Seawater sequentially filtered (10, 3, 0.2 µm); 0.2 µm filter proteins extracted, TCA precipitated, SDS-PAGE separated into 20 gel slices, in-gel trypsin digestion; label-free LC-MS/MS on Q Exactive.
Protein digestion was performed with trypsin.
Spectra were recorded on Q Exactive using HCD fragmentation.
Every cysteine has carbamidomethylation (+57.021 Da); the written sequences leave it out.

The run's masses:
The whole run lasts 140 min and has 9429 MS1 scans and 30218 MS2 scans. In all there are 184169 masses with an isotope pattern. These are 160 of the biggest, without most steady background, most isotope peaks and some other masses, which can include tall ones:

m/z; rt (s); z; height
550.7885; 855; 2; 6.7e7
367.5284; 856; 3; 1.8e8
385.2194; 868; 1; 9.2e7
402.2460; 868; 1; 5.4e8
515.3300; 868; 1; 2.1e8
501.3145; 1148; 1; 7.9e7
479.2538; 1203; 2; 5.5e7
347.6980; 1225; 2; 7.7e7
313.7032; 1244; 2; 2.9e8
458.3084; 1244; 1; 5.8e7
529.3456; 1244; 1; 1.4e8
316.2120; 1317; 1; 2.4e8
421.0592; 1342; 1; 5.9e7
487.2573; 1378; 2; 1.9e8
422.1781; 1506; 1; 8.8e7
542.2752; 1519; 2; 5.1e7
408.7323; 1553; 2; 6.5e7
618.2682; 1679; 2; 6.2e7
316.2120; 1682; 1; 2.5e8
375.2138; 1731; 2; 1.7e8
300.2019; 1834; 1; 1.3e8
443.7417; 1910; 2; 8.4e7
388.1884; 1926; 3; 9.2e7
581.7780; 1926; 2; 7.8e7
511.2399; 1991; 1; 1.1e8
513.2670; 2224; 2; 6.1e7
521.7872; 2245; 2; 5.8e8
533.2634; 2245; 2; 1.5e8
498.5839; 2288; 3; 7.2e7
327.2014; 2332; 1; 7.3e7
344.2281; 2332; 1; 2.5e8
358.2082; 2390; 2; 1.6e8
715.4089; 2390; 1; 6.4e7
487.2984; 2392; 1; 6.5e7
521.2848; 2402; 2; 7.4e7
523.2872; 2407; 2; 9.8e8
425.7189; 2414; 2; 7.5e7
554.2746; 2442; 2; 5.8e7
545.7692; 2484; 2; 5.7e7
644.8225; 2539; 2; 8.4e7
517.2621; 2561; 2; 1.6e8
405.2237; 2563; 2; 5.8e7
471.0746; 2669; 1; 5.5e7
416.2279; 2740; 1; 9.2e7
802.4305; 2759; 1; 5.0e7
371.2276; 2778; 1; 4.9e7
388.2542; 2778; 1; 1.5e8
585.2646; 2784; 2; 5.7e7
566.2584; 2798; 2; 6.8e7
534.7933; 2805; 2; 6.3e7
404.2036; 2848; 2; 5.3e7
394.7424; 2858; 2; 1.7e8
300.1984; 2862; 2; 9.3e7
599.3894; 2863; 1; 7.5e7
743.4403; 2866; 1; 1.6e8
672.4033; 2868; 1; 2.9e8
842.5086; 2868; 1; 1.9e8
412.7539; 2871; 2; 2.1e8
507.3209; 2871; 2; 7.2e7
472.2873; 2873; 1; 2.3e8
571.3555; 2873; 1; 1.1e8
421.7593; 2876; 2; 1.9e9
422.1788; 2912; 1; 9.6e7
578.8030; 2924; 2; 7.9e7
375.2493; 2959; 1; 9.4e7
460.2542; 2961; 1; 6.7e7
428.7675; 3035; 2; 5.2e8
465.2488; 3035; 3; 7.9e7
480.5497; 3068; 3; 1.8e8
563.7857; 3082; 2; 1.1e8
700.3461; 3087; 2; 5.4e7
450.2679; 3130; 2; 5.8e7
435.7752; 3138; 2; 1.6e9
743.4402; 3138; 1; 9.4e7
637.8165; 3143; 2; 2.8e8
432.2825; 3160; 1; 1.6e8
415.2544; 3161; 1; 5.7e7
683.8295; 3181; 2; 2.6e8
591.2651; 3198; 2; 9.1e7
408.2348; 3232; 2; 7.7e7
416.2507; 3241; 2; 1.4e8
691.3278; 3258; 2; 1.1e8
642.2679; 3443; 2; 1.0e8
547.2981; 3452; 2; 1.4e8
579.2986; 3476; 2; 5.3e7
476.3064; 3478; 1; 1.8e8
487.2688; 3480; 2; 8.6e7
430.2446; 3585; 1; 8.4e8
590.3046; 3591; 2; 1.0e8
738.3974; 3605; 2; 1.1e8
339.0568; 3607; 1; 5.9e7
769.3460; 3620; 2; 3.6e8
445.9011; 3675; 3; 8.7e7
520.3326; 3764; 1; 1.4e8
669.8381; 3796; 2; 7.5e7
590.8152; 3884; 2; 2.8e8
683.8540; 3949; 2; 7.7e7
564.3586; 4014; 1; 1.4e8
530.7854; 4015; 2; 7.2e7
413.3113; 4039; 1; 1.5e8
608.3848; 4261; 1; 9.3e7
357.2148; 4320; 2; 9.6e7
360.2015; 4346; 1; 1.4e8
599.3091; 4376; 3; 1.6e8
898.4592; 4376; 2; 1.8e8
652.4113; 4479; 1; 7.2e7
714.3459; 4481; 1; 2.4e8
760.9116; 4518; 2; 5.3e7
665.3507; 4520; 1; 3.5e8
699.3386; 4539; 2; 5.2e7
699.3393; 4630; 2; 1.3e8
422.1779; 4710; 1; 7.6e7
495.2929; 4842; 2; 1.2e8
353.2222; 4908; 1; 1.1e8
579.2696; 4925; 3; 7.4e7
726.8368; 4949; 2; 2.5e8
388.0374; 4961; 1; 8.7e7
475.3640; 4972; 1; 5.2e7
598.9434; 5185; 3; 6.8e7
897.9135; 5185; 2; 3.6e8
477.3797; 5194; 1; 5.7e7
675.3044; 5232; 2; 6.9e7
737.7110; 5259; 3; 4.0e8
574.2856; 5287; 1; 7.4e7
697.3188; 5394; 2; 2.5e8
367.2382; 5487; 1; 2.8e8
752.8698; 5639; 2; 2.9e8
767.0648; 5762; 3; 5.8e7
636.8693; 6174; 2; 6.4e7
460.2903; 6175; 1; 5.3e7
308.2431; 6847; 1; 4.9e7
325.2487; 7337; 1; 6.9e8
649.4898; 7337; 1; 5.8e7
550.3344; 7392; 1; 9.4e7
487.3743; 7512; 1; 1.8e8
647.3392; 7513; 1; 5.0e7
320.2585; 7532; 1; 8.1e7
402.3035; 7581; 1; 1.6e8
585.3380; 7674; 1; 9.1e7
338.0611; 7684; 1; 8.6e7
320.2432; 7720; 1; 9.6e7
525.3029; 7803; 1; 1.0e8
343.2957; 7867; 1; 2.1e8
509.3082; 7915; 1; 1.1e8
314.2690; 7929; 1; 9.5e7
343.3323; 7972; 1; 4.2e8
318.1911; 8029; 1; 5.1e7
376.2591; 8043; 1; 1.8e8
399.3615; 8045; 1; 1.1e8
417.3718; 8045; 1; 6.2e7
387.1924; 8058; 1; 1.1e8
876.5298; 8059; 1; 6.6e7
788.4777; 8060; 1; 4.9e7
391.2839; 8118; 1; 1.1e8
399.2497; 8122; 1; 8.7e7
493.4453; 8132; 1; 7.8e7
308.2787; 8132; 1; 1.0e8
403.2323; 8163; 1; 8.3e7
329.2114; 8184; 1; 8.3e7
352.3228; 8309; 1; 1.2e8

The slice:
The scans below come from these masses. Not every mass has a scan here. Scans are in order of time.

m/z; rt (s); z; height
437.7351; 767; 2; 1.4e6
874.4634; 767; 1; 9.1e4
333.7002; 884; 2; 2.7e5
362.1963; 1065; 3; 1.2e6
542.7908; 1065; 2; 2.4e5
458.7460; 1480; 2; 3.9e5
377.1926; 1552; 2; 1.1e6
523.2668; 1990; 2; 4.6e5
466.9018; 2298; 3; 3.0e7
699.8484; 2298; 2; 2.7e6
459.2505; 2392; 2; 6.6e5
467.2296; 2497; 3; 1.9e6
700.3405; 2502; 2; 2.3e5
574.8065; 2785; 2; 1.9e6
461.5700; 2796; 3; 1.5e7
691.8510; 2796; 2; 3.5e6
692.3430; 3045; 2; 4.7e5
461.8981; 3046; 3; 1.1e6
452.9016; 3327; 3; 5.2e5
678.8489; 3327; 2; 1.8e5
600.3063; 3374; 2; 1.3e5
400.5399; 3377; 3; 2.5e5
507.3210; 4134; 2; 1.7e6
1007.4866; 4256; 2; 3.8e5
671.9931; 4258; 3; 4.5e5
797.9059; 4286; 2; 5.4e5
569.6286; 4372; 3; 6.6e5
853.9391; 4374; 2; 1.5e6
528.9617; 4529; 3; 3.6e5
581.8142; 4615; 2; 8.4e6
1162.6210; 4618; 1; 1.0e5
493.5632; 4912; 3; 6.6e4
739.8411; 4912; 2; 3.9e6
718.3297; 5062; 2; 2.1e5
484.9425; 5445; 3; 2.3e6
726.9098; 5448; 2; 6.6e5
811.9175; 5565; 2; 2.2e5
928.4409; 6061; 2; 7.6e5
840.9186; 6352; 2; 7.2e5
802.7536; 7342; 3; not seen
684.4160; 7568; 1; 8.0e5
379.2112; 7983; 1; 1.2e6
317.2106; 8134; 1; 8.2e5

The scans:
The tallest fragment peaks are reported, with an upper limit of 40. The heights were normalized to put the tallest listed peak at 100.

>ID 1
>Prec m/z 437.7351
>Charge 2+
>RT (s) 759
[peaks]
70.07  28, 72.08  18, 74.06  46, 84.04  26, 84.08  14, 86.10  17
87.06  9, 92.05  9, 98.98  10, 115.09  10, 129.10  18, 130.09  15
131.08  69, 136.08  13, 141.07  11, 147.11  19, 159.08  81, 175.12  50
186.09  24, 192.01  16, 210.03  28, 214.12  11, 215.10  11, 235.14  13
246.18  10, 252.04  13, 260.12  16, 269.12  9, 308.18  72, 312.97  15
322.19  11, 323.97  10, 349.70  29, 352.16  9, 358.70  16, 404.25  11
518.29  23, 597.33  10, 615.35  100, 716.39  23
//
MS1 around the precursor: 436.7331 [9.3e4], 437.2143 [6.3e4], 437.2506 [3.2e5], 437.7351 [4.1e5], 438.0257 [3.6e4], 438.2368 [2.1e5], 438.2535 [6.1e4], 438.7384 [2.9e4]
Putative peptide: SATPNGTVK
Chance of being right: 0.99
Fragment assignments: 147.11 [y1] | 246.18 [y2] | 404.25 [y4] | 518.29 [y5] | 615.35 [y6] | 308.18 [y6(2+)] | 716.39 [y7] | 358.70 [y7(2+)] | 159.08 [b2] | 260.12 [b3] | 129.10 [y1-H2O] | 130.09 [y1-NH3] | 597.33 [y6-H2O] | 349.70 [y7-H2O(2+)] | 141.07 [b2-H2O] | 131.08 [a2] | 269.12 [PNG internal] | 70.07 [Imm-P] | 72.08 [Imm-V] | 74.06 [Imm-T] | 84.08 [Imm-K-NH3] | 87.06 [Imm-N]

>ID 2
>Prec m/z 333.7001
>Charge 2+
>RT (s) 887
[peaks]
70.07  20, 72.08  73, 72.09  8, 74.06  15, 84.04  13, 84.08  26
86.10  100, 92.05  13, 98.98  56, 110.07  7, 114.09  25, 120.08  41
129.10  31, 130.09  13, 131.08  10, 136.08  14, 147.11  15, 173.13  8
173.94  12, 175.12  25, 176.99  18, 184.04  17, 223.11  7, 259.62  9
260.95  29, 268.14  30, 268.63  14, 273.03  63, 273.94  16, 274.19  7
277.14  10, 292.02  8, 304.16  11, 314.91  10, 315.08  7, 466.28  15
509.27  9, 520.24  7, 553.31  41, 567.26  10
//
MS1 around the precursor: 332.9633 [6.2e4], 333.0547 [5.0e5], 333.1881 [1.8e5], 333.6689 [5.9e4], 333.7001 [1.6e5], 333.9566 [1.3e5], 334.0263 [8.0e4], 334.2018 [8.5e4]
Putative peptide: IAAHLAA
Chance of being right: 0.20
Next best: LAAHLAA - 0.20
Fragment assignments (first sequence): 553.31 [y6] | 86.10 [Imm-L/I] | 110.07 [Imm-H]

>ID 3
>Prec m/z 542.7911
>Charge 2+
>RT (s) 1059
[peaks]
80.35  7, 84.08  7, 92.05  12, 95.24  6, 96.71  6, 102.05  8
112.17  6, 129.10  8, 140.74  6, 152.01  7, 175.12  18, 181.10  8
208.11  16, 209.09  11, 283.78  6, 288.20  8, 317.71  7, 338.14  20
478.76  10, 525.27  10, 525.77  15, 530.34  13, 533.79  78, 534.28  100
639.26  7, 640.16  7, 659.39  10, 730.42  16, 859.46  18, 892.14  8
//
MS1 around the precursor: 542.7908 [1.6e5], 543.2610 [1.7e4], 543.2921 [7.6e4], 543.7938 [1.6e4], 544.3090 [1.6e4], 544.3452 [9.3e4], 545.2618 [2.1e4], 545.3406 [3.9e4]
Putative peptide: QPEAENKIR
Chance of being right: 0.99
Fragment assignments: 175.12 [y1] | 288.20 [y2] | 530.34 [y4] | 659.39 [y5] | 730.42 [y6] | 859.46 [y7] | 478.76 [y8(2+)] | 208.11 [b2-H2O] | 209.09 [b2-NH3] | 338.14 [b3-NH3] | 533.79 [prec-H2O(2+)] | 534.28 [prec-NH3(2+)] | 84.08 [Imm-K-NH3] | 102.05 [Imm-E]

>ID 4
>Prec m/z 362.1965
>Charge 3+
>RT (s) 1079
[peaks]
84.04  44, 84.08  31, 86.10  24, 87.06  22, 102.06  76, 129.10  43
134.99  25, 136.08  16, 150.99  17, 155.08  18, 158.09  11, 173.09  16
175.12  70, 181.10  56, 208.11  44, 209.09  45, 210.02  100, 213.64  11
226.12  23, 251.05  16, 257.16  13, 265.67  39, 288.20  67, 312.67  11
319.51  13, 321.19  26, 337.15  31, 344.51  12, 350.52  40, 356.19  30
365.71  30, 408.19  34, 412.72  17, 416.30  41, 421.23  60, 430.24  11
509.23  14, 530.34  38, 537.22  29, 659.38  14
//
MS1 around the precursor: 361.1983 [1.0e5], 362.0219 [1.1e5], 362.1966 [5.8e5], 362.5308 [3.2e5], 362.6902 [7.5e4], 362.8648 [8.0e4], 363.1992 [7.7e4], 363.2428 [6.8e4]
Same neutral mass as scan 3, at another charge and at about the same time. Shared peaks include that scan's y1, y2, y4 and y5.
Putative peptide: QPEAENKIR
Chance of being right: 0.99
Fragment assignments: 175.12 [y1] | 288.20 [y2] | 416.30 [y3] | 530.34 [y4] | 265.67 [y4(2+)] | 659.38 [y5] | 365.71 [y6(2+)] | 430.24 [y7(2+)] | 319.51 [y8(3+)] | 226.12 [b2] | 158.09 [y1-NH3] | 257.16 [y4-NH3(2+)] | 321.19 [y5-H2O(2+)] | 421.23 [y7-H2O(2+)] | 208.11 [b2-H2O] | 209.09 [b2-NH3] | 337.15 [b3-H2O] | 408.19 [b4-H2O] | 537.22 [b5-H2O] | 356.19 [prec-H2O(3+)] | 84.04 [Imm-E-H2O] | 84.08 [Imm-K-NH3] | 86.10 [Imm-L/I] | 87.06 [Imm-N] | 102.06 [Imm-E]

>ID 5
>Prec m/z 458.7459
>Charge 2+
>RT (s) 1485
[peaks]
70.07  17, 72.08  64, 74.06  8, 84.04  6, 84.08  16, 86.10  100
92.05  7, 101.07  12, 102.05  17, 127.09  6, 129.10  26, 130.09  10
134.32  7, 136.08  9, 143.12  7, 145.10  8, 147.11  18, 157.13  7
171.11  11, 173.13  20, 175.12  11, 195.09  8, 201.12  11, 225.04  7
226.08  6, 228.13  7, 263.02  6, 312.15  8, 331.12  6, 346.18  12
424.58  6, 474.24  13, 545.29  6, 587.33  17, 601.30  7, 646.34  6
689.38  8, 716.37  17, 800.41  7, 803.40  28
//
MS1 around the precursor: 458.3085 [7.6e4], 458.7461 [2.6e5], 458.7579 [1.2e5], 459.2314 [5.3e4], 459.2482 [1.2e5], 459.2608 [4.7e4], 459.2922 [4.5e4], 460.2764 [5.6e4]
Putative peptide: LSELQNGR
Chance of being right: 0.95
Fragment assignments: 175.12 [y1] | 346.18 [y3] | 474.24 [y4] | 587.33 [y5] | 716.37 [y6] | 803.40 [y7] | 201.12 [b2] | 312.15 [b3-H2O] | 173.13 [a2] | 84.04 [Imm-E-H2O] | 86.10 [Imm-L/I] | 101.07 [Imm-Q] | 102.05 [Imm-E]

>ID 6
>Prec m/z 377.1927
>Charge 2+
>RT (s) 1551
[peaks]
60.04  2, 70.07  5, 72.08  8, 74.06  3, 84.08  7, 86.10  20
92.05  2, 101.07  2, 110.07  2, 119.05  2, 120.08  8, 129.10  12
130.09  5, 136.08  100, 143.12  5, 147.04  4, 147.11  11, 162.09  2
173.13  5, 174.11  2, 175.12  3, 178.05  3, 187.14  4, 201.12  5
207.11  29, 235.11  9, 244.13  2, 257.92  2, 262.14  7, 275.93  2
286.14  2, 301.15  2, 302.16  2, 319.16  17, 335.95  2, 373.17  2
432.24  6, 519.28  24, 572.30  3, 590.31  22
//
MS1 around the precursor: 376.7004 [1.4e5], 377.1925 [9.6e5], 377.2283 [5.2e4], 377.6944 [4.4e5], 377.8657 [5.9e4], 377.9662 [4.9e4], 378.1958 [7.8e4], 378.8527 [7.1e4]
Putative peptide: none found

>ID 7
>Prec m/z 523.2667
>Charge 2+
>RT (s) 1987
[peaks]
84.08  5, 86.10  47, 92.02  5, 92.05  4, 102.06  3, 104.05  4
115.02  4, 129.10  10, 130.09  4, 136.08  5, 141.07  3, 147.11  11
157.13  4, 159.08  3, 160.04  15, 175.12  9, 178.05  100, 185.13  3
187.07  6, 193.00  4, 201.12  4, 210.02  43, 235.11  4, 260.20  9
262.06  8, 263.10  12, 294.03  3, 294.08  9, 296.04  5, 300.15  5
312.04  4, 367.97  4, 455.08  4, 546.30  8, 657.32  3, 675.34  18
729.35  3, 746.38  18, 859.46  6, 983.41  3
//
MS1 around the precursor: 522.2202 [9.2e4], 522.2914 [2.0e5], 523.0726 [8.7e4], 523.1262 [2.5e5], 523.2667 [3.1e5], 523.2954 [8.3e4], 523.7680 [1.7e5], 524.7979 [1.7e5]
Putative peptide: ADLAENSAVR
Chance of being right: 0.99
Fragment assignments: 175.12 [y1] | 546.30 [y5] | 675.34 [y6] | 746.38 [y7] | 859.46 [y8] | 187.07 [b2] | 300.15 [b3] | 729.35 [y7-NH3] | 159.08 [a2] | 86.10 [Imm-L/I] | 102.06 [Imm-E]

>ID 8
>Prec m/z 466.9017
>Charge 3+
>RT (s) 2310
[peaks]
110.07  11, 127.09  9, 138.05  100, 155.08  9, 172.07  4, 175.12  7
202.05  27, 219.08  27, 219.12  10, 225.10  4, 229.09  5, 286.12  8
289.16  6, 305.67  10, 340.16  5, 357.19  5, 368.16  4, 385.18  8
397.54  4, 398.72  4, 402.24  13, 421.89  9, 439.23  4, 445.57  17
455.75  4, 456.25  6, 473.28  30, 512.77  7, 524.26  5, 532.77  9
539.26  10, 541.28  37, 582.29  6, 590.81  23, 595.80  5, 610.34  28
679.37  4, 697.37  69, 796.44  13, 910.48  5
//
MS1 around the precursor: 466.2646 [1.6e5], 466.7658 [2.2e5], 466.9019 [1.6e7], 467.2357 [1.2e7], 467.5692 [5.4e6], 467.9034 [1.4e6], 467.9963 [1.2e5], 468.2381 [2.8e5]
Putative peptide: AM(+15.99)VGNNVSHALNR
Chance of being right: 0.99
Fragment assignments: 175.12 [y1] | 289.16 [y2] | 402.24 [y3] | 473.28 [y4] | 610.34 [y5] | 305.67 [y5(2+)] | 697.37 [y6] | 796.44 [y7] | 398.72 [y7(2+)] | 910.48 [y8] | 455.75 [y8(2+)] | 512.77 [y9(2+)] | 541.28 [y10(2+)] | 590.81 [y11(2+)] | 219.08 [b2] | 456.25 [y4-NH3] | 532.77 [y10-NH3(2+)] | 582.29 [y11-NH3(2+)] | 155.08 [b2-CH4SO] | 539.26 [b6-CH4SO] | 445.57 [prec-CH4SO(3+)] | 172.07 [GN internal] | 225.10 [SH internal] | 229.09 [NN internal] | 286.12 [GNN internal] | 385.18 [VGNN internal] | 110.07 [Imm-H]

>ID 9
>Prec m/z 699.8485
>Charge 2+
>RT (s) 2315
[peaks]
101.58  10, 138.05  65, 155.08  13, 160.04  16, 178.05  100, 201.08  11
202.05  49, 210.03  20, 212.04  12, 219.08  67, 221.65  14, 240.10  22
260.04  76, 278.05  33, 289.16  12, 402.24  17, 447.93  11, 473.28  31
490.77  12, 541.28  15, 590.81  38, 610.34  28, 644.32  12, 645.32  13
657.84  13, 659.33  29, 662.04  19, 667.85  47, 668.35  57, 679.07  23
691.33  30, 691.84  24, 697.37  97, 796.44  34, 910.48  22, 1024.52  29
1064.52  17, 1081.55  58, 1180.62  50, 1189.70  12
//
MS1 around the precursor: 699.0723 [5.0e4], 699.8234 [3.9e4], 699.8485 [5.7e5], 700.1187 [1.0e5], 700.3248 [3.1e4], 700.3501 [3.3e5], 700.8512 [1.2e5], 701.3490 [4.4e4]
Same neutral mass as scan 8, in a different charge state and at about the same time. Recurring here: scan 8's y3, y4, y5, y6, y7, y8, y10(2+) and y11(2+).
Putative peptide: AM(+15.99)VGNNVSHALNR
Chance of being right: 0.99
Fragment assignments: 289.16 [y2] | 402.24 [y3] | 473.28 [y4] | 610.34 [y5] | 697.37 [y6] | 796.44 [y7] | 910.48 [y8] | 1024.52 [y9] | 1081.55 [y10] | 541.28 [y10(2+)] | 1180.62 [y11] | 590.81 [y11(2+)] | 219.08 [b2] | 1064.52 [y10-NH3] | 155.08 [b2-CH4SO] | 667.85 [prec-CH4SO(2+)] | 691.33 [prec-NH3(2+)] | 668.35 [prec-CH4SO(2+) M+1]

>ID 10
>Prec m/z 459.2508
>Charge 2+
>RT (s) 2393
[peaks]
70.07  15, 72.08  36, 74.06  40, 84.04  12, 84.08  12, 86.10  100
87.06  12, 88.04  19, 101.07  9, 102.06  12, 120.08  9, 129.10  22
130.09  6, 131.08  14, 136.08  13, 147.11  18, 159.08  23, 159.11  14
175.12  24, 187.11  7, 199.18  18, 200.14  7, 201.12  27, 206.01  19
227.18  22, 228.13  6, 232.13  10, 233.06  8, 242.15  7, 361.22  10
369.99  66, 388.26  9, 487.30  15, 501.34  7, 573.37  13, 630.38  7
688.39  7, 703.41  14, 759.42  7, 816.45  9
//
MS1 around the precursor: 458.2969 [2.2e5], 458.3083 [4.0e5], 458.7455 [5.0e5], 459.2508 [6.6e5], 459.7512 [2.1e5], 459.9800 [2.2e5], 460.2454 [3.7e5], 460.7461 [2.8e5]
Putative peptide: TGEEIQIK
Chance of being right: 0.99
Fragment assignments: 147.11 [y1] | 388.26 [y3] | 501.34 [y4] | 630.38 [y5] | 759.42 [y6] | 816.45 [y7] | 159.08 [b2] | 129.10 [y1-H2O] | 130.09 [y1-NH3] | 74.06 [a1] | 131.08 [a2] | 84.04 [Imm-E-H2O] | 84.08 [Imm-K-NH3] | 86.10 [Imm-L/I] | 101.07 [Imm-Q] | 102.06 [Imm-E]

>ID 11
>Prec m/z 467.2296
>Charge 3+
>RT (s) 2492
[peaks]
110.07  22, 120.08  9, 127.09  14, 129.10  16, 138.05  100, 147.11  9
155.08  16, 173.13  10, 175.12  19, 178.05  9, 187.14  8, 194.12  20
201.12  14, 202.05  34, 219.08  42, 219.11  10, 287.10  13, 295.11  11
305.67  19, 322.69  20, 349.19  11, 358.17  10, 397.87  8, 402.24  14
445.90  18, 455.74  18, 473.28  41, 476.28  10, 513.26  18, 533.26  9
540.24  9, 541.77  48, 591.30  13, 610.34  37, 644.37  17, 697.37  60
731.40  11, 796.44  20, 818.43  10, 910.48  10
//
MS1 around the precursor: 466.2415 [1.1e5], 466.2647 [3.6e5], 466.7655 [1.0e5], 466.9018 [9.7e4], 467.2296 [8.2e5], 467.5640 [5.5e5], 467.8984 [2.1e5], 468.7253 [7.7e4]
Against scan 8, the neutral mass is about 0.98 Da heavier. The peaks in common include that scan's y3, y4, y5, y5(2+), y6, y7, y8 and y8(2+). Shifted by that mass, divided by the ion's charge: scan 8's y9(2+) to 513.26, y10(2+) to 541.77, y11(2+) to 591.30.
Putative peptide: AM(+15.99)VGN(+0.98)NVSHALNR
Chance of being right: 0.98
Fragment assignments: 175.12 [y1] | 402.24 [y3] | 473.28 [y4] | 610.34 [y5] | 305.67 [y5(2+)] | 697.37 [y6] | 349.19 [y6(2+)] | 796.44 [y7] | 910.48 [y8] | 455.74 [y8(2+)] | 513.26 [y9(2+)] | 541.77 [y10(2+)] | 591.30 [y11(2+)] | 219.08 [b2] | 533.26 [y10-NH3(2+)] | 155.08 [b2-CH4SO] | 540.24 [b6-CH4SO] | 445.90 [prec-CH4SO(3+)] | 287.10 [GN(+0.98)N internal] | 110.07 [Imm-H]

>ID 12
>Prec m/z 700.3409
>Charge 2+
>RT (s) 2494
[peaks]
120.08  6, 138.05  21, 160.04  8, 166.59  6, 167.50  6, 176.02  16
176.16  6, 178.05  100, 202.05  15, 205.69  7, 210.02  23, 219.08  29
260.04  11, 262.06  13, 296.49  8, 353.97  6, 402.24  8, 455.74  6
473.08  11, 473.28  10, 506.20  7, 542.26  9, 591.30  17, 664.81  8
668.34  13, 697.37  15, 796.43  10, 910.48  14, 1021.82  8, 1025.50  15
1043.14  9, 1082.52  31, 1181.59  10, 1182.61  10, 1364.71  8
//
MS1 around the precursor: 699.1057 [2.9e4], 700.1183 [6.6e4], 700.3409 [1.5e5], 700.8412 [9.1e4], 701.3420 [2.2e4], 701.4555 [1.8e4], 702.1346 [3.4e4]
The same neutral mass as scan 11, at another charge and at about the same time. The peaks in common include scan 11's b2, y3, y4, y6, y7, y8, y8(2+) and y11(2+).
Putative peptide: AM(+15.99)VGN(+0.98)NVSHALNR
Chance of being right: 0.99
Fragment assignments: 402.24 [y3] | 473.28 [y4] | 697.37 [y6] | 796.43 [y7] | 910.48 [y8] | 455.74 [y8(2+)] | 1025.50 [y9] | 1082.52 [y10] | 1181.59 [y11] | 591.30 [y11(2+)] | 664.81 [y12(2+)] | 219.08 [b2]

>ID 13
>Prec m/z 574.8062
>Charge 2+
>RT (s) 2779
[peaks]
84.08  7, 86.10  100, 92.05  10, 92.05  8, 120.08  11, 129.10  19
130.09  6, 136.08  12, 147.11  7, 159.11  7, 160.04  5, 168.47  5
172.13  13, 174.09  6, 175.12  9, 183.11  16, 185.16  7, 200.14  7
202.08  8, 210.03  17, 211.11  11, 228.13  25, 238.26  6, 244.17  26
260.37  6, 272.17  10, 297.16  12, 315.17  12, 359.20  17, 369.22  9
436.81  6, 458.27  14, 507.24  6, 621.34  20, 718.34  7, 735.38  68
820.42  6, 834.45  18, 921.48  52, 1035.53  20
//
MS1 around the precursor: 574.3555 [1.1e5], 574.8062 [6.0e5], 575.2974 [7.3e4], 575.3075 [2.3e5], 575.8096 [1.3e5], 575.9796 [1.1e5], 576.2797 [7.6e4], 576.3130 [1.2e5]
Putative peptide: INSVNYVSPR
Chance of being right: 0.99
Fragment assignments: 175.12 [y1] | 272.17 [y2] | 359.20 [y3] | 458.27 [y4] | 621.34 [y5] | 735.38 [y6] | 834.45 [y7] | 921.48 [y8] | 1035.53 [y9] | 228.13 [b2] | 315.17 [b3] | 718.34 [y6-NH3] | 211.11 [b2-NH3] | 297.16 [b3-H2O] | 200.14 [a2] | 174.09 [NS-CO internal] | 202.08 [NS internal] | 86.10 [Imm-L/I] | 136.08 [Imm-Y]

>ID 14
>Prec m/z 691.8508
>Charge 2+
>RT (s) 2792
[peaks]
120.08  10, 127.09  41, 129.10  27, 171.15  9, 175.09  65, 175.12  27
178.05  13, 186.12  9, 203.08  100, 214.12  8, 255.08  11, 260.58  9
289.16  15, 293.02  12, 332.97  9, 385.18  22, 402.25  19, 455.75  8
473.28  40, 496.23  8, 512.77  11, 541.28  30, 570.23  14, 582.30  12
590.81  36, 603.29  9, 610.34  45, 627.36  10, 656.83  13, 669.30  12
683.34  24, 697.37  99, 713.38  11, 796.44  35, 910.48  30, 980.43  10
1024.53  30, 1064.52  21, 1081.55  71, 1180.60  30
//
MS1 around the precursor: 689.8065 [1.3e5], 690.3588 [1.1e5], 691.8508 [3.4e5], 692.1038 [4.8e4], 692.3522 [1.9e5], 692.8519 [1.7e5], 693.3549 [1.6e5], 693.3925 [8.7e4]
Relative to scan 9, the neutral mass is about 16.00 Da lighter. Shared peaks include scan 9's y6, y7, y8, y9, y10, y10(2+), y11 and y11(2+). Moved by the same mass: scan 9's b2 to 203.08.
Putative peptide: AMVGNNVSHALNR
Chance of being right: 0.99
Fragment assignments: 175.12 [y1] | 289.16 [y2] | 402.25 [y3] | 473.28 [y4] | 610.34 [y5] | 697.37 [y6] | 796.44 [y7] | 910.48 [y8] | 455.75 [y8(2+)] | 1024.53 [y9] | 512.77 [y9(2+)] | 1081.55 [y10] | 541.28 [y10(2+)] | 1180.60 [y11] | 590.81 [y11(2+)] | 203.08 [b2] | 1064.52 [y10-NH3] | 582.30 [y11-NH3(2+)] | 570.23 [b6-NH3] | 669.30 [b7-NH3] | 175.09 [a2] | 683.34 [prec-NH3(2+)] | 186.12 [NV-CO internal] | 214.12 [NV internal] | 385.18 [VGNN internal]

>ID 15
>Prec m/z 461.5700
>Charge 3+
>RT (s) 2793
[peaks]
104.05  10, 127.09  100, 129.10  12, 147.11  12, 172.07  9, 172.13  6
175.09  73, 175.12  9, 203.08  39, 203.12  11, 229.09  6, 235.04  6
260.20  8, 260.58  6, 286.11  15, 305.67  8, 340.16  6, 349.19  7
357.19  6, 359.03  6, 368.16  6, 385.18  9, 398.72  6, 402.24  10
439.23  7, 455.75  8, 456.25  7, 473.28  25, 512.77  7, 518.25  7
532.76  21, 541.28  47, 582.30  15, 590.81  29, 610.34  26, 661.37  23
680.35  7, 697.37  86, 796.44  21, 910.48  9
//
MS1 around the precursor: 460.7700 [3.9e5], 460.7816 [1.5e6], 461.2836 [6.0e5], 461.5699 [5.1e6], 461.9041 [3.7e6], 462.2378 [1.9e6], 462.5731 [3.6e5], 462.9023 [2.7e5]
Same neutral mass as scan 14, in a different charge state and at about the same time. Shared peaks include scan 14's y5, y6, y7, y8, y8(2+), y9(2+), y10(2+) and y11(2+).
Putative peptide: AMVGNNVSHALNR
Chance of being right: 0.99
Fragment assignments: 175.12 [y1] | 402.24 [y3] | 473.28 [y4] | 610.34 [y5] | 305.67 [y5(2+)] | 697.37 [y6] | 349.19 [y6(2+)] | 796.44 [y7] | 398.72 [y7(2+)] | 910.48 [y8] | 455.75 [y8(2+)] | 512.77 [y9(2+)] | 541.28 [y10(2+)] | 590.81 [y11(2+)] | 203.08 [b2] | 456.25 [y4-NH3] | 680.35 [y6-NH3] | 532.76 [y10-NH3(2+)] | 582.30 [y11-NH3(2+)] | 175.09 [a2] | 172.07 [GN internal] | 229.09 [NN internal] | 286.11 [GNN internal] | 385.18 [VGNN internal] | 104.05 [Imm-M]

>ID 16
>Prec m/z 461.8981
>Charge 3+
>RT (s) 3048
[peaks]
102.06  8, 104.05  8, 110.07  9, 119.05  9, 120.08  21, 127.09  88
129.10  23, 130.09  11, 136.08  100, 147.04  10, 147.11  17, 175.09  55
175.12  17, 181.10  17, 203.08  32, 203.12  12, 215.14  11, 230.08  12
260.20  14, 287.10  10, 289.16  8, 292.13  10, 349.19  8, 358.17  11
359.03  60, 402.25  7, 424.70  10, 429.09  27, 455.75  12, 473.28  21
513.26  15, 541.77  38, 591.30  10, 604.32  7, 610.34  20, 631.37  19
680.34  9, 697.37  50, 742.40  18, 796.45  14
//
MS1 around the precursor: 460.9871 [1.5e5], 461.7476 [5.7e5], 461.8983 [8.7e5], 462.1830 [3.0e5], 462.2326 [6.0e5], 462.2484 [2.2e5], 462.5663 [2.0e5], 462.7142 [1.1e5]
Compared with scan 15, this peptide measures about 0.98 Da heavier. The peaks in common include scan 15's y1, y3, y4, y5, y6, y6(2+), y7 and y8(2+). Shifted by that mass, divided by the ion's charge: scan 15's y9(2+) to 513.26, y10(2+) to 541.77, y11(2+) to 591.30.
Putative peptide: AMVGN(+0.98)NVSHALNR
Chance of being right: 0.90
Next best: AMVGNN(+0.98)VSHALNR - 0.05
Fragment assignments (first sequence): 175.12 [y1] | 289.16 [y2] | 402.25 [y3] | 473.28 [y4] | 610.34 [y5] | 697.37 [y6] | 349.19 [y6(2+)] | 796.45 [y7] | 455.75 [y8(2+)] | 513.26 [y9(2+)] | 541.77 [y10(2+)] | 591.30 [y11(2+)] | 203.08 [b2] | 680.34 [y6-NH3] | 175.09 [a2] | 287.10 [GN(+0.98)N internal] | 104.05 [Imm-M] | 110.07 [Imm-H]

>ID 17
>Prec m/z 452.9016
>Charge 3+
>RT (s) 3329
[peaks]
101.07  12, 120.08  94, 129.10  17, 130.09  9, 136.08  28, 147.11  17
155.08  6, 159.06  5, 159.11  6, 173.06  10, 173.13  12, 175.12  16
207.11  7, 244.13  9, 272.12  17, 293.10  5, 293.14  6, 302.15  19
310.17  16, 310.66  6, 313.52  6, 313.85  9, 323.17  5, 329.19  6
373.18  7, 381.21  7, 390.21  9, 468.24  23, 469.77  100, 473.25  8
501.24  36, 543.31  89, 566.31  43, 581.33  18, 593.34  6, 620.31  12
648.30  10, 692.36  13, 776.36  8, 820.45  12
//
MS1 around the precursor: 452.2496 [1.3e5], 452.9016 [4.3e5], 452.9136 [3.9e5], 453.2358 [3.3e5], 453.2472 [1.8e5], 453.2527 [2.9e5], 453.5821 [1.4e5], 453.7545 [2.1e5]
Putative peptide: SREQFQLSAYK
Chance of being right: 0.99
Fragment assignments: 147.11 [y1] | 310.17 [y2] | 381.21 [y3] | 468.24 [y4] | 581.33 [y5] | 373.18 [b3] | 501.24 [b4] | 648.30 [b5] | 776.36 [b6] | 129.10 [y1-H2O] | 130.09 [y1-NH3] | 692.36 [y6-NH3] | 473.25 [a4] | 620.31 [a5] | 101.07 [Imm-Q] | 120.08 [Imm-F] | 136.08 [Imm-Y]

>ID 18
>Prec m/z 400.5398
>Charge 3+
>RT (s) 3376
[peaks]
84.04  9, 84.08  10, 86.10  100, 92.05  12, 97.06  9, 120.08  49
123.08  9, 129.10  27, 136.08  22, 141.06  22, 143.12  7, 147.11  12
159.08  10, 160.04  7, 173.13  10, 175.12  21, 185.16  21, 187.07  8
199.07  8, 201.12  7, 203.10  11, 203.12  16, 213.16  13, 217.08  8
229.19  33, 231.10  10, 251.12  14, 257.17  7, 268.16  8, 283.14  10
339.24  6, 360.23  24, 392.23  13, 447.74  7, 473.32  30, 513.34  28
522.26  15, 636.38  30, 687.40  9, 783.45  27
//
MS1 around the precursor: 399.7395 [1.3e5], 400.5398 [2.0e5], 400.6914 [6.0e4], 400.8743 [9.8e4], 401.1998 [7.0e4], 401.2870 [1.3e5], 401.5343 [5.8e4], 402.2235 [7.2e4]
Putative peptide: DATEFYLGKR
Chance of being right: 0.99
Fragment assignments: 175.12 [y1] | 360.23 [y3] | 473.32 [y4] | 636.38 [y5] | 783.45 [y6] | 392.23 [y6(2+)] | 187.07 [b2] | 447.74 [y7-H2O(2+)] | 159.08 [a2] | 203.10 [TE-CO internal] | 231.10 [TE internal] | 84.04 [Imm-E-H2O] | 84.08 [Imm-K-NH3] | 86.10 [Imm-L/I] | 120.08 [Imm-F] | 136.08 [Imm-Y]

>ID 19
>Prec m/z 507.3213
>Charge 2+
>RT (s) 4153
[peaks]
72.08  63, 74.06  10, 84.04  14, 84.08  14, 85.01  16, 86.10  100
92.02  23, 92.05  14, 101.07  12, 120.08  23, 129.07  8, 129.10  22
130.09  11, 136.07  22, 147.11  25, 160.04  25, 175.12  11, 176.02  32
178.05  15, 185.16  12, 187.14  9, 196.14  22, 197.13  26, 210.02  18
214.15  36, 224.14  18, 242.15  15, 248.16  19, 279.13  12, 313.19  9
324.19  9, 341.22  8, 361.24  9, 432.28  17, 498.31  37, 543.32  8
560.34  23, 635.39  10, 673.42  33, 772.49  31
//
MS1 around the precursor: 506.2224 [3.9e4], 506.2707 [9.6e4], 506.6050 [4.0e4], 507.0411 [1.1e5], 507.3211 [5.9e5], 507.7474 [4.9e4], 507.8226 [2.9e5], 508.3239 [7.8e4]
Putative peptide: QIVLQALTK
Chance of being right: 0.99
Fragment assignments: 147.11 [y1] | 248.16 [y2] | 361.24 [y3] | 432.28 [y4] | 560.34 [y5] | 673.42 [y6] | 772.49 [y7] | 242.15 [b2] | 341.22 [b3] | 129.10 [y1-H2O] | 130.09 [y1-NH3] | 543.32 [y5-NH3] | 224.14 [b2-H2O] | 324.19 [b3-NH3] | 635.39 [b6-H2O] | 101.07 [a1] | 214.15 [a2] | 498.31 [prec-H2O(2+)] | 313.19 [LQA internal] | 72.08 [Imm-V] | 74.06 [Imm-T] | 84.04 [Imm-Q-NH3] | 84.08 [Imm-K-NH3] | 86.10 [Imm-L/I]

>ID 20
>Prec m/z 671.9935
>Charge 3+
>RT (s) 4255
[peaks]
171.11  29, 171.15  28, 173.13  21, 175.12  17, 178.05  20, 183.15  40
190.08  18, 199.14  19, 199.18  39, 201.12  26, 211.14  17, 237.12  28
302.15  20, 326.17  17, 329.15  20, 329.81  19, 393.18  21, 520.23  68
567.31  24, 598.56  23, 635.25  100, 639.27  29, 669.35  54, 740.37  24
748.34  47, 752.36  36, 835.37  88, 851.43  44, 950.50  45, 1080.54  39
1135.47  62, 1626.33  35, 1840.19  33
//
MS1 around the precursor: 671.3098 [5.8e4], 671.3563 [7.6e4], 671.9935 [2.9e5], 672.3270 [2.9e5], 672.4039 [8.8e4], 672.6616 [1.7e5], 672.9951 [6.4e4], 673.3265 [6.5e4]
Putative peptide: VVDGIGQPIDGGASLDNCAR
Chance of being right: 0.90
Fragment assignments: 175.12 [y1] | 520.23 [y4] | 635.25 [y5] | 748.34 [y6] | 835.37 [y7] | 1135.47 [y11] | 199.14 [b2] | 669.35 [b7] | 171.15 [a2] | 171.11 [GI internal] | 173.13 [SL-CO internal] | 183.15 [PI-CO internal] | 201.12 [SL internal] | 211.14 [PI internal] | 326.17 [PID internal]
Likely interfering peptide: TYQVVLGEYDR, 2+, precursor 671.84. Ions: 393.18 [b3] | 639.27 [y5] | 752.36 [y6] | 851.43 [y7]

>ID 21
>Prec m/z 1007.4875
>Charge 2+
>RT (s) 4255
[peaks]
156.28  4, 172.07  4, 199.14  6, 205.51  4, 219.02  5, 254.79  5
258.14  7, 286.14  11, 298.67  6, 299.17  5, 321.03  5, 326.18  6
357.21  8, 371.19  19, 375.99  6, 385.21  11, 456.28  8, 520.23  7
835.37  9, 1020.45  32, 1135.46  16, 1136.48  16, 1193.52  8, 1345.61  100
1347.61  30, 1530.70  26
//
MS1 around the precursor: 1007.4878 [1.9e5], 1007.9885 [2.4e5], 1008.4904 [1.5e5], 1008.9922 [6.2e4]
The same neutral mass as scan 20, in a different charge state and at about the same time. Shared peaks include scan 20's b2, y4, y7 and y11.
Putative peptide: VVDGIGQPIDGGASLDNCAR
Chance of being right: 0.90
Fragment assignments: 520.23 [y4] | 835.37 [y7] | 1020.45 [y10] | 1135.46 [y11] | 1345.61 [y13] | 1530.70 [y15] | 199.14 [b2] | 371.19 [b4] | 286.14 [DGI internal] | 299.17 [IGQ internal] | 385.21 [VDGI internal]

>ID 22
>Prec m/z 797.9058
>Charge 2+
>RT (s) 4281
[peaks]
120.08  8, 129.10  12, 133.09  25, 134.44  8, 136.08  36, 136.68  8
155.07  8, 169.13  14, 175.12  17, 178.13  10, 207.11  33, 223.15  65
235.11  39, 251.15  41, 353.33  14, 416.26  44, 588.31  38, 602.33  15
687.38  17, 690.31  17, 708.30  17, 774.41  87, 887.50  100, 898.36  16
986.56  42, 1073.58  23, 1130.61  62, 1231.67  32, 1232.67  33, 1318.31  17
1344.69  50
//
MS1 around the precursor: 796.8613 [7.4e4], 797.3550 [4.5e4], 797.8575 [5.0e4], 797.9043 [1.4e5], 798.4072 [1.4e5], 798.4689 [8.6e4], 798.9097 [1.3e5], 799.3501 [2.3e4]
Putative peptide: YAETGSVISVGDGIAR
Chance of being right: 0.99
Fragment assignments: 175.12 [y1] | 416.26 [y4] | 588.31 [y6] | 687.38 [y7] | 774.41 [y8] | 887.50 [y9] | 986.56 [y10] | 1073.58 [y11] | 1130.61 [y12] | 1231.67 [y13] | 235.11 [b2] | 690.31 [b7-H2O] | 207.11 [a2] | 136.08 [Imm-Y] | 1232.67 [y13 M+1]

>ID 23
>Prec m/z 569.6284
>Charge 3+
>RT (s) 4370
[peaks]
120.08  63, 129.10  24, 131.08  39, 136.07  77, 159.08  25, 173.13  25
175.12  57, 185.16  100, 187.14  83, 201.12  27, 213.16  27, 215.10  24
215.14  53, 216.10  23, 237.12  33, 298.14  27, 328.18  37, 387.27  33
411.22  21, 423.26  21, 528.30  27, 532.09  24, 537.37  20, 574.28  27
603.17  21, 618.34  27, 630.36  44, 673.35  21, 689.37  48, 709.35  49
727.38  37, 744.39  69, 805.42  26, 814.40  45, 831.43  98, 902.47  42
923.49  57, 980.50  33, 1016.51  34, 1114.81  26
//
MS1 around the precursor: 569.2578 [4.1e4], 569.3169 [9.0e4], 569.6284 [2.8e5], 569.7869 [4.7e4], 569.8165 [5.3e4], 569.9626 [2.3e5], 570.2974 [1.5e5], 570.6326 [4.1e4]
Putative peptide: VLDVTYNASNNELVR
Chance of being right: 0.99
Fragment assignments: 175.12 [y1] | 387.27 [y3] | 630.36 [y5] | 744.39 [y6] | 831.43 [y7] | 902.47 [y8] | 1016.51 [y9] | 213.16 [b2] | 328.18 [b3] | 528.30 [b5] | 727.38 [y6-NH3] | 814.40 [y7-NH3] | 673.35 [b6-H2O] | 185.16 [a2] | 131.08 [AS-CO internal] | 159.08 [AS internal] | 173.13 [VT-CO internal] | 201.12 [VT internal] | 215.10 [DV internal] | 136.07 [Imm-Y]

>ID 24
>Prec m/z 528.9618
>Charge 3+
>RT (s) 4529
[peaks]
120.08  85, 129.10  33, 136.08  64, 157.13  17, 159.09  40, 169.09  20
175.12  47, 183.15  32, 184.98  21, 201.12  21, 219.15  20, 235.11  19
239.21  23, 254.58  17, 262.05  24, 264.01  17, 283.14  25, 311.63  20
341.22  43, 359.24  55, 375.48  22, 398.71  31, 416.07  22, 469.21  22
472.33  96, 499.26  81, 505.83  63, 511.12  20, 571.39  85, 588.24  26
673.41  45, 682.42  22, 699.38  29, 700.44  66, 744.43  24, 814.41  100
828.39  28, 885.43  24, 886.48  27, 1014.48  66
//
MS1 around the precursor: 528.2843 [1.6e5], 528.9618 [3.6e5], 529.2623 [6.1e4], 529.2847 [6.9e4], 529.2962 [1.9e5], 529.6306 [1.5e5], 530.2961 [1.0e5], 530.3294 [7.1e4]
Putative peptide: RVNELSDAEVLAIR
Chance of being right: 0.99
Fragment assignments: 175.12 [y1] | 359.24 [y3] | 472.33 [y4] | 571.39 [y5] | 700.44 [y6] | 499.26 [b4] | 699.38 [b6] | 814.41 [b7] | 885.43 [b8] | 1014.48 [b9] | 682.42 [y6-H2O] | 120.08 [b2-NH3(2+)] | 398.71 [b7-H2O(2+)] | 201.12 [LS internal]

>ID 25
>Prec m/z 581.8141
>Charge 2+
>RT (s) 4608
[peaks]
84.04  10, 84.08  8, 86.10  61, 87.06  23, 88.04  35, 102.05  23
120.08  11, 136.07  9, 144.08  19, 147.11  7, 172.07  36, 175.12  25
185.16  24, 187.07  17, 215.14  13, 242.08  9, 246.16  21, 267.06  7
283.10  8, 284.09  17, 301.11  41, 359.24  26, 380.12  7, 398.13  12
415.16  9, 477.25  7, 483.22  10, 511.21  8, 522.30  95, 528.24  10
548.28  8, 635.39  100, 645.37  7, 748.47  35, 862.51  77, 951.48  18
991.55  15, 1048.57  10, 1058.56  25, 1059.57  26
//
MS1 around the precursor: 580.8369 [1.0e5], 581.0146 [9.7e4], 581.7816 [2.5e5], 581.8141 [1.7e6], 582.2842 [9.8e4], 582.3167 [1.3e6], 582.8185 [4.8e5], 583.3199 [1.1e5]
Putative peptide: NGENLLYLAR
Chance of being right: 0.99
Fragment assignments: 175.12 [y1] | 246.16 [y2] | 359.24 [y3] | 522.30 [y4] | 635.39 [y5] | 748.47 [y6] | 862.51 [y7] | 991.55 [y8] | 1048.57 [y9] | 172.07 [b2] | 301.11 [b3] | 415.16 [b4] | 528.24 [b5] | 283.10 [b3-H2O] | 284.09 [b3-NH3] | 398.13 [b4-NH3] | 511.21 [b5-NH3] | 87.06 [a1] | 144.08 [a2] | 187.07 [GE internal] | 84.04 [Imm-E-H2O] | 86.10 [Imm-L/I] | 102.05 [Imm-E] | 136.07 [Imm-Y]

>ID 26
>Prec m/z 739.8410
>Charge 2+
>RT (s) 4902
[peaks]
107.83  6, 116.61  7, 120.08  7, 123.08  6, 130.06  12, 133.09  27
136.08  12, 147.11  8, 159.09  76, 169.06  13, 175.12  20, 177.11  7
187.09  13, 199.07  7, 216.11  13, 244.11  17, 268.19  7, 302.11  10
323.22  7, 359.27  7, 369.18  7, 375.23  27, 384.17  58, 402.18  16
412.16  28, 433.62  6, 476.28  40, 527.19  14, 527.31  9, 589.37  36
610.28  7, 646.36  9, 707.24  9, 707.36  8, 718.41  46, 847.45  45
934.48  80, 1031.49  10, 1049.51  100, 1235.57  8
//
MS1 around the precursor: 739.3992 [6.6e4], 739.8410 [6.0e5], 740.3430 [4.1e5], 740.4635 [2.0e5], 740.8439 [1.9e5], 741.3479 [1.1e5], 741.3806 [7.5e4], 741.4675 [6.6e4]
Putative peptide: EGGWDSEELTSLR
Chance of being right: 0.99
Fragment assignments: 175.12 [y1] | 375.23 [y3] | 476.28 [y4] | 589.37 [y5] | 718.41 [y6] | 847.45 [y7] | 934.48 [y8] | 1049.51 [y9] | 1235.57 [y10] | 1031.49 [y9-H2O] | 169.06 [b2-H2O] | 412.16 [b4-H2O] | 527.19 [b5-H2O] | 216.11 [GW-CO internal] | 244.11 [GW internal] | 302.11 [WD internal] | 159.09 [Imm-W]

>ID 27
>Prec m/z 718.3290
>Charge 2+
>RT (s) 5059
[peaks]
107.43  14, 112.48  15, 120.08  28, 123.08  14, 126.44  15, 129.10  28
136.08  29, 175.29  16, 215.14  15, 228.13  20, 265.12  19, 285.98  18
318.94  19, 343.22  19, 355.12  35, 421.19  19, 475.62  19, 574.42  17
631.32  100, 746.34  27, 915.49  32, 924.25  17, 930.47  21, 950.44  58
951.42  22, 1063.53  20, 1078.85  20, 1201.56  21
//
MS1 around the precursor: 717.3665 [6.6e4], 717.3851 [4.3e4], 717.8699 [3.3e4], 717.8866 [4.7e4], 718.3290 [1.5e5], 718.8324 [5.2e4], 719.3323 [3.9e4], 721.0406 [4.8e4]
Putative peptide: EAGDLGFDPLGCGK
Chance of being right: 0.90
Fragment assignments: 421.19 [y4] | 631.32 [y6] | 746.34 [y7] | 950.44 [y9] | 1063.53 [y10] | 129.10 [y1-H2O] | 355.12 [b4-H2O] | 120.08 [Imm-F]

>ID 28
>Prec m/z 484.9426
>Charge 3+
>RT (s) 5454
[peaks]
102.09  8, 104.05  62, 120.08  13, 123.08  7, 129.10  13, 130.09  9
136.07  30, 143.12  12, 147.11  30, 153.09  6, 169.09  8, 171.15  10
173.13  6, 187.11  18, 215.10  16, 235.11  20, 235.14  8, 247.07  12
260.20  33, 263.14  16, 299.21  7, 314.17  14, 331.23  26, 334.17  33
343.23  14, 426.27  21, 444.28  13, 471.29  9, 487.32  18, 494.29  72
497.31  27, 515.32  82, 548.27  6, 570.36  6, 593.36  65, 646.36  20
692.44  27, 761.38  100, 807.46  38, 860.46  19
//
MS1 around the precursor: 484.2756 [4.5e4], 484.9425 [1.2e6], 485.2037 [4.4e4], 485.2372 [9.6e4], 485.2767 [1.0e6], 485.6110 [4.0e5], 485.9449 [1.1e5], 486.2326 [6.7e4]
Putative peptide: KTVVAM(+15.99)DVVYALK
Chance of being right: 0.99
Fragment assignments: 147.11 [y1] | 260.20 [y2] | 331.23 [y3] | 494.29 [y4] | 593.36 [y5] | 692.44 [y6] | 807.46 [y7] | 646.36 [b6] | 761.38 [b7] | 860.46 [b8] | 129.10 [y1-H2O] | 130.09 [y1-NH3] | 187.11 [DV-CO internal] | 215.10 [DV internal] | 235.11 [YA internal] | 235.14 [VY-CO internal] | 263.14 [VY internal] | 314.17 [DVV internal] | 334.17 [VYA internal] | 104.05 [Imm-M] | 136.07 [Imm-Y]

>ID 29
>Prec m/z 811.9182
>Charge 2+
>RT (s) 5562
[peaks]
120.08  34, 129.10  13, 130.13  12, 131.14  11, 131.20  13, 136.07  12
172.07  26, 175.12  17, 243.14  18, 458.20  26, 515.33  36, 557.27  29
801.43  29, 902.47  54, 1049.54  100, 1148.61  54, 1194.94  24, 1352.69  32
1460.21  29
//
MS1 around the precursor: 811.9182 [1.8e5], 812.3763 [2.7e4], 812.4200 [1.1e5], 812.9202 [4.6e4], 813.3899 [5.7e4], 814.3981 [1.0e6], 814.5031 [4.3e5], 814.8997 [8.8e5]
Putative peptide: GNVGFVFTNGD(+14.02)LGGVR
Chance of being right: 0.35
Fragment assignments: 175.12 [y1] | 801.43 [y8] | 902.47 [y9] | 1049.54 [y10] | 1148.61 [y11] | 1352.69 [y13] | 172.07 [b2] | 458.20 [b5-NH3] | 557.27 [b6-NH3] | 243.14 [a3] | 120.08 [Imm-F]

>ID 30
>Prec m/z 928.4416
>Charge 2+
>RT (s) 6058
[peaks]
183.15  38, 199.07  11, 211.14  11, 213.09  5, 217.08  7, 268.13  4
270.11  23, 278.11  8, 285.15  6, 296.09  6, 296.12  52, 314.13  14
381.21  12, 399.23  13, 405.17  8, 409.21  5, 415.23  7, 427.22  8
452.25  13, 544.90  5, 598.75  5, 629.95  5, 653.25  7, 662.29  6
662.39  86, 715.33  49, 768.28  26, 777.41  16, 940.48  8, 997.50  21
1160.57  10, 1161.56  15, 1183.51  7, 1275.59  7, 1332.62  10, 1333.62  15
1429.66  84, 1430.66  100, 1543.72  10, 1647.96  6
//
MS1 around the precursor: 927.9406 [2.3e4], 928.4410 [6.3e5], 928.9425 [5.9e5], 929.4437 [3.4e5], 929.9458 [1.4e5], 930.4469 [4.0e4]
Putative peptide: unidentified

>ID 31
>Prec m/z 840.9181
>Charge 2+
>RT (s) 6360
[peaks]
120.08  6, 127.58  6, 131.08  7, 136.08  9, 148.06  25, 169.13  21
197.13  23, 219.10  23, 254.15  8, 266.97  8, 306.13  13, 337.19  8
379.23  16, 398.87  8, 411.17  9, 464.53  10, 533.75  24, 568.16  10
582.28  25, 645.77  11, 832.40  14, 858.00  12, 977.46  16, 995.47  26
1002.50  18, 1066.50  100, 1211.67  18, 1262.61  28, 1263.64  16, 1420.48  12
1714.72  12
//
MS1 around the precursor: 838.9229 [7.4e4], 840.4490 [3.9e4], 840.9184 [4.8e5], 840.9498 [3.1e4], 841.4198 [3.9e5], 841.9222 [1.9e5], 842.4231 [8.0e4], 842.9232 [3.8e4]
Putative peptide: IHFM(+15.99)LSSYAPVISAE
Chance of being right: 0.98
Fragment assignments: 148.06 [y1] | 219.10 [y2] | 306.13 [y3] | 832.40 [b7] | 995.47 [b8] | 1066.50 [b9] | 533.75 [b9(2+)] | 582.28 [b10(2+)] | 1262.61 [b11] | 977.46 [b8-H2O] | 1002.50 [b9-CH4SO] | 169.13 [PV-CO internal] | 197.13 [PV internal] | 120.08 [Imm-F] | 136.08 [Imm-Y]

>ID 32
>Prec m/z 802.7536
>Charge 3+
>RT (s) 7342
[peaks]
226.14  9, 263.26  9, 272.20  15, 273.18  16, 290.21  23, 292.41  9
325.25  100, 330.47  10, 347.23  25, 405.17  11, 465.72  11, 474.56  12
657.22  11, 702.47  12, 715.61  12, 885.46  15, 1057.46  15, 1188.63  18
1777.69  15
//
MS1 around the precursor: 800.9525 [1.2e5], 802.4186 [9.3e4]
Putative peptide: no peptide assigned

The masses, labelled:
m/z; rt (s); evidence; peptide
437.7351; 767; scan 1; SATPNGTVK
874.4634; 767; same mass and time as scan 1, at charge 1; SATPNGTVK
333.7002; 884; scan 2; IAAHLAA (only a guess)
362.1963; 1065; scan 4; QPEAENKIR
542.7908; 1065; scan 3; QPEAENKIR
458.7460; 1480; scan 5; LSELQNGR
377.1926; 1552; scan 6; unassigned
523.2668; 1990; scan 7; ADLAENSAVR
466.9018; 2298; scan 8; AM(+15.99)VGNNVSHALNR
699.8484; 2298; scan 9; AM(+15.99)VGNNVSHALNR
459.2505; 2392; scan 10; TGEEIQIK
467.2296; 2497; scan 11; AM(+15.99)VGN(+0.98)NVSHALNR
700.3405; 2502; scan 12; AM(+15.99)VGN(+0.98)NVSHALNR
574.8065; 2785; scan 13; INSVNYVSPR
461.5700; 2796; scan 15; AMVGNNVSHALNR
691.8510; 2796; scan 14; AMVGNNVSHALNR
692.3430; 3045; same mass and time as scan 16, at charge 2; AMVGN(+0.98)NVSHALNR (site uncertain)
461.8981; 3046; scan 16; AMVGN(+0.98)NVSHALNR (site uncertain)
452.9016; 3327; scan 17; SREQFQLSAYK
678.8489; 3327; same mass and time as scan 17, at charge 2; SREQFQLSAYK
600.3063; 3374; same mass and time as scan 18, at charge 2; DATEFYLGKR
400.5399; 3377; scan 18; DATEFYLGKR
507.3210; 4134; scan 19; QIVLQALTK
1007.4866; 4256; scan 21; VVDGIGQPIDGGASLDNCAR
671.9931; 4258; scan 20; VVDGIGQPIDGGASLDNCAR
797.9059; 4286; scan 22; YAETGSVISVGDGIAR
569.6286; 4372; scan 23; VLDVTYNASNNELVR
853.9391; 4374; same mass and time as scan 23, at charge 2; VLDVTYNASNNELVR
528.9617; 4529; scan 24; RVNELSDAEVLAIR
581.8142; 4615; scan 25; NGENLLYLAR
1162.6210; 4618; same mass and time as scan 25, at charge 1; NGENLLYLAR
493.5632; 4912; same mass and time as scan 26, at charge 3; EGGWDSEELTSLR
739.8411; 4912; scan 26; EGGWDSEELTSLR
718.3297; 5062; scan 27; EAGDLGFDPLGCGK
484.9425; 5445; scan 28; KTVVAM(+15.99)DVVYALK
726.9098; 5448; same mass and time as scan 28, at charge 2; KTVVAM(+15.99)DVVYALK
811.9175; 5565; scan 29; GNVGFVFTNGD(+14.02)LGGVR (only a guess)
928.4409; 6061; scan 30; unassigned
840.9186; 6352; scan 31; IHFM(+15.99)LSSYAPVISAE
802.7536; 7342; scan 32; unassigned
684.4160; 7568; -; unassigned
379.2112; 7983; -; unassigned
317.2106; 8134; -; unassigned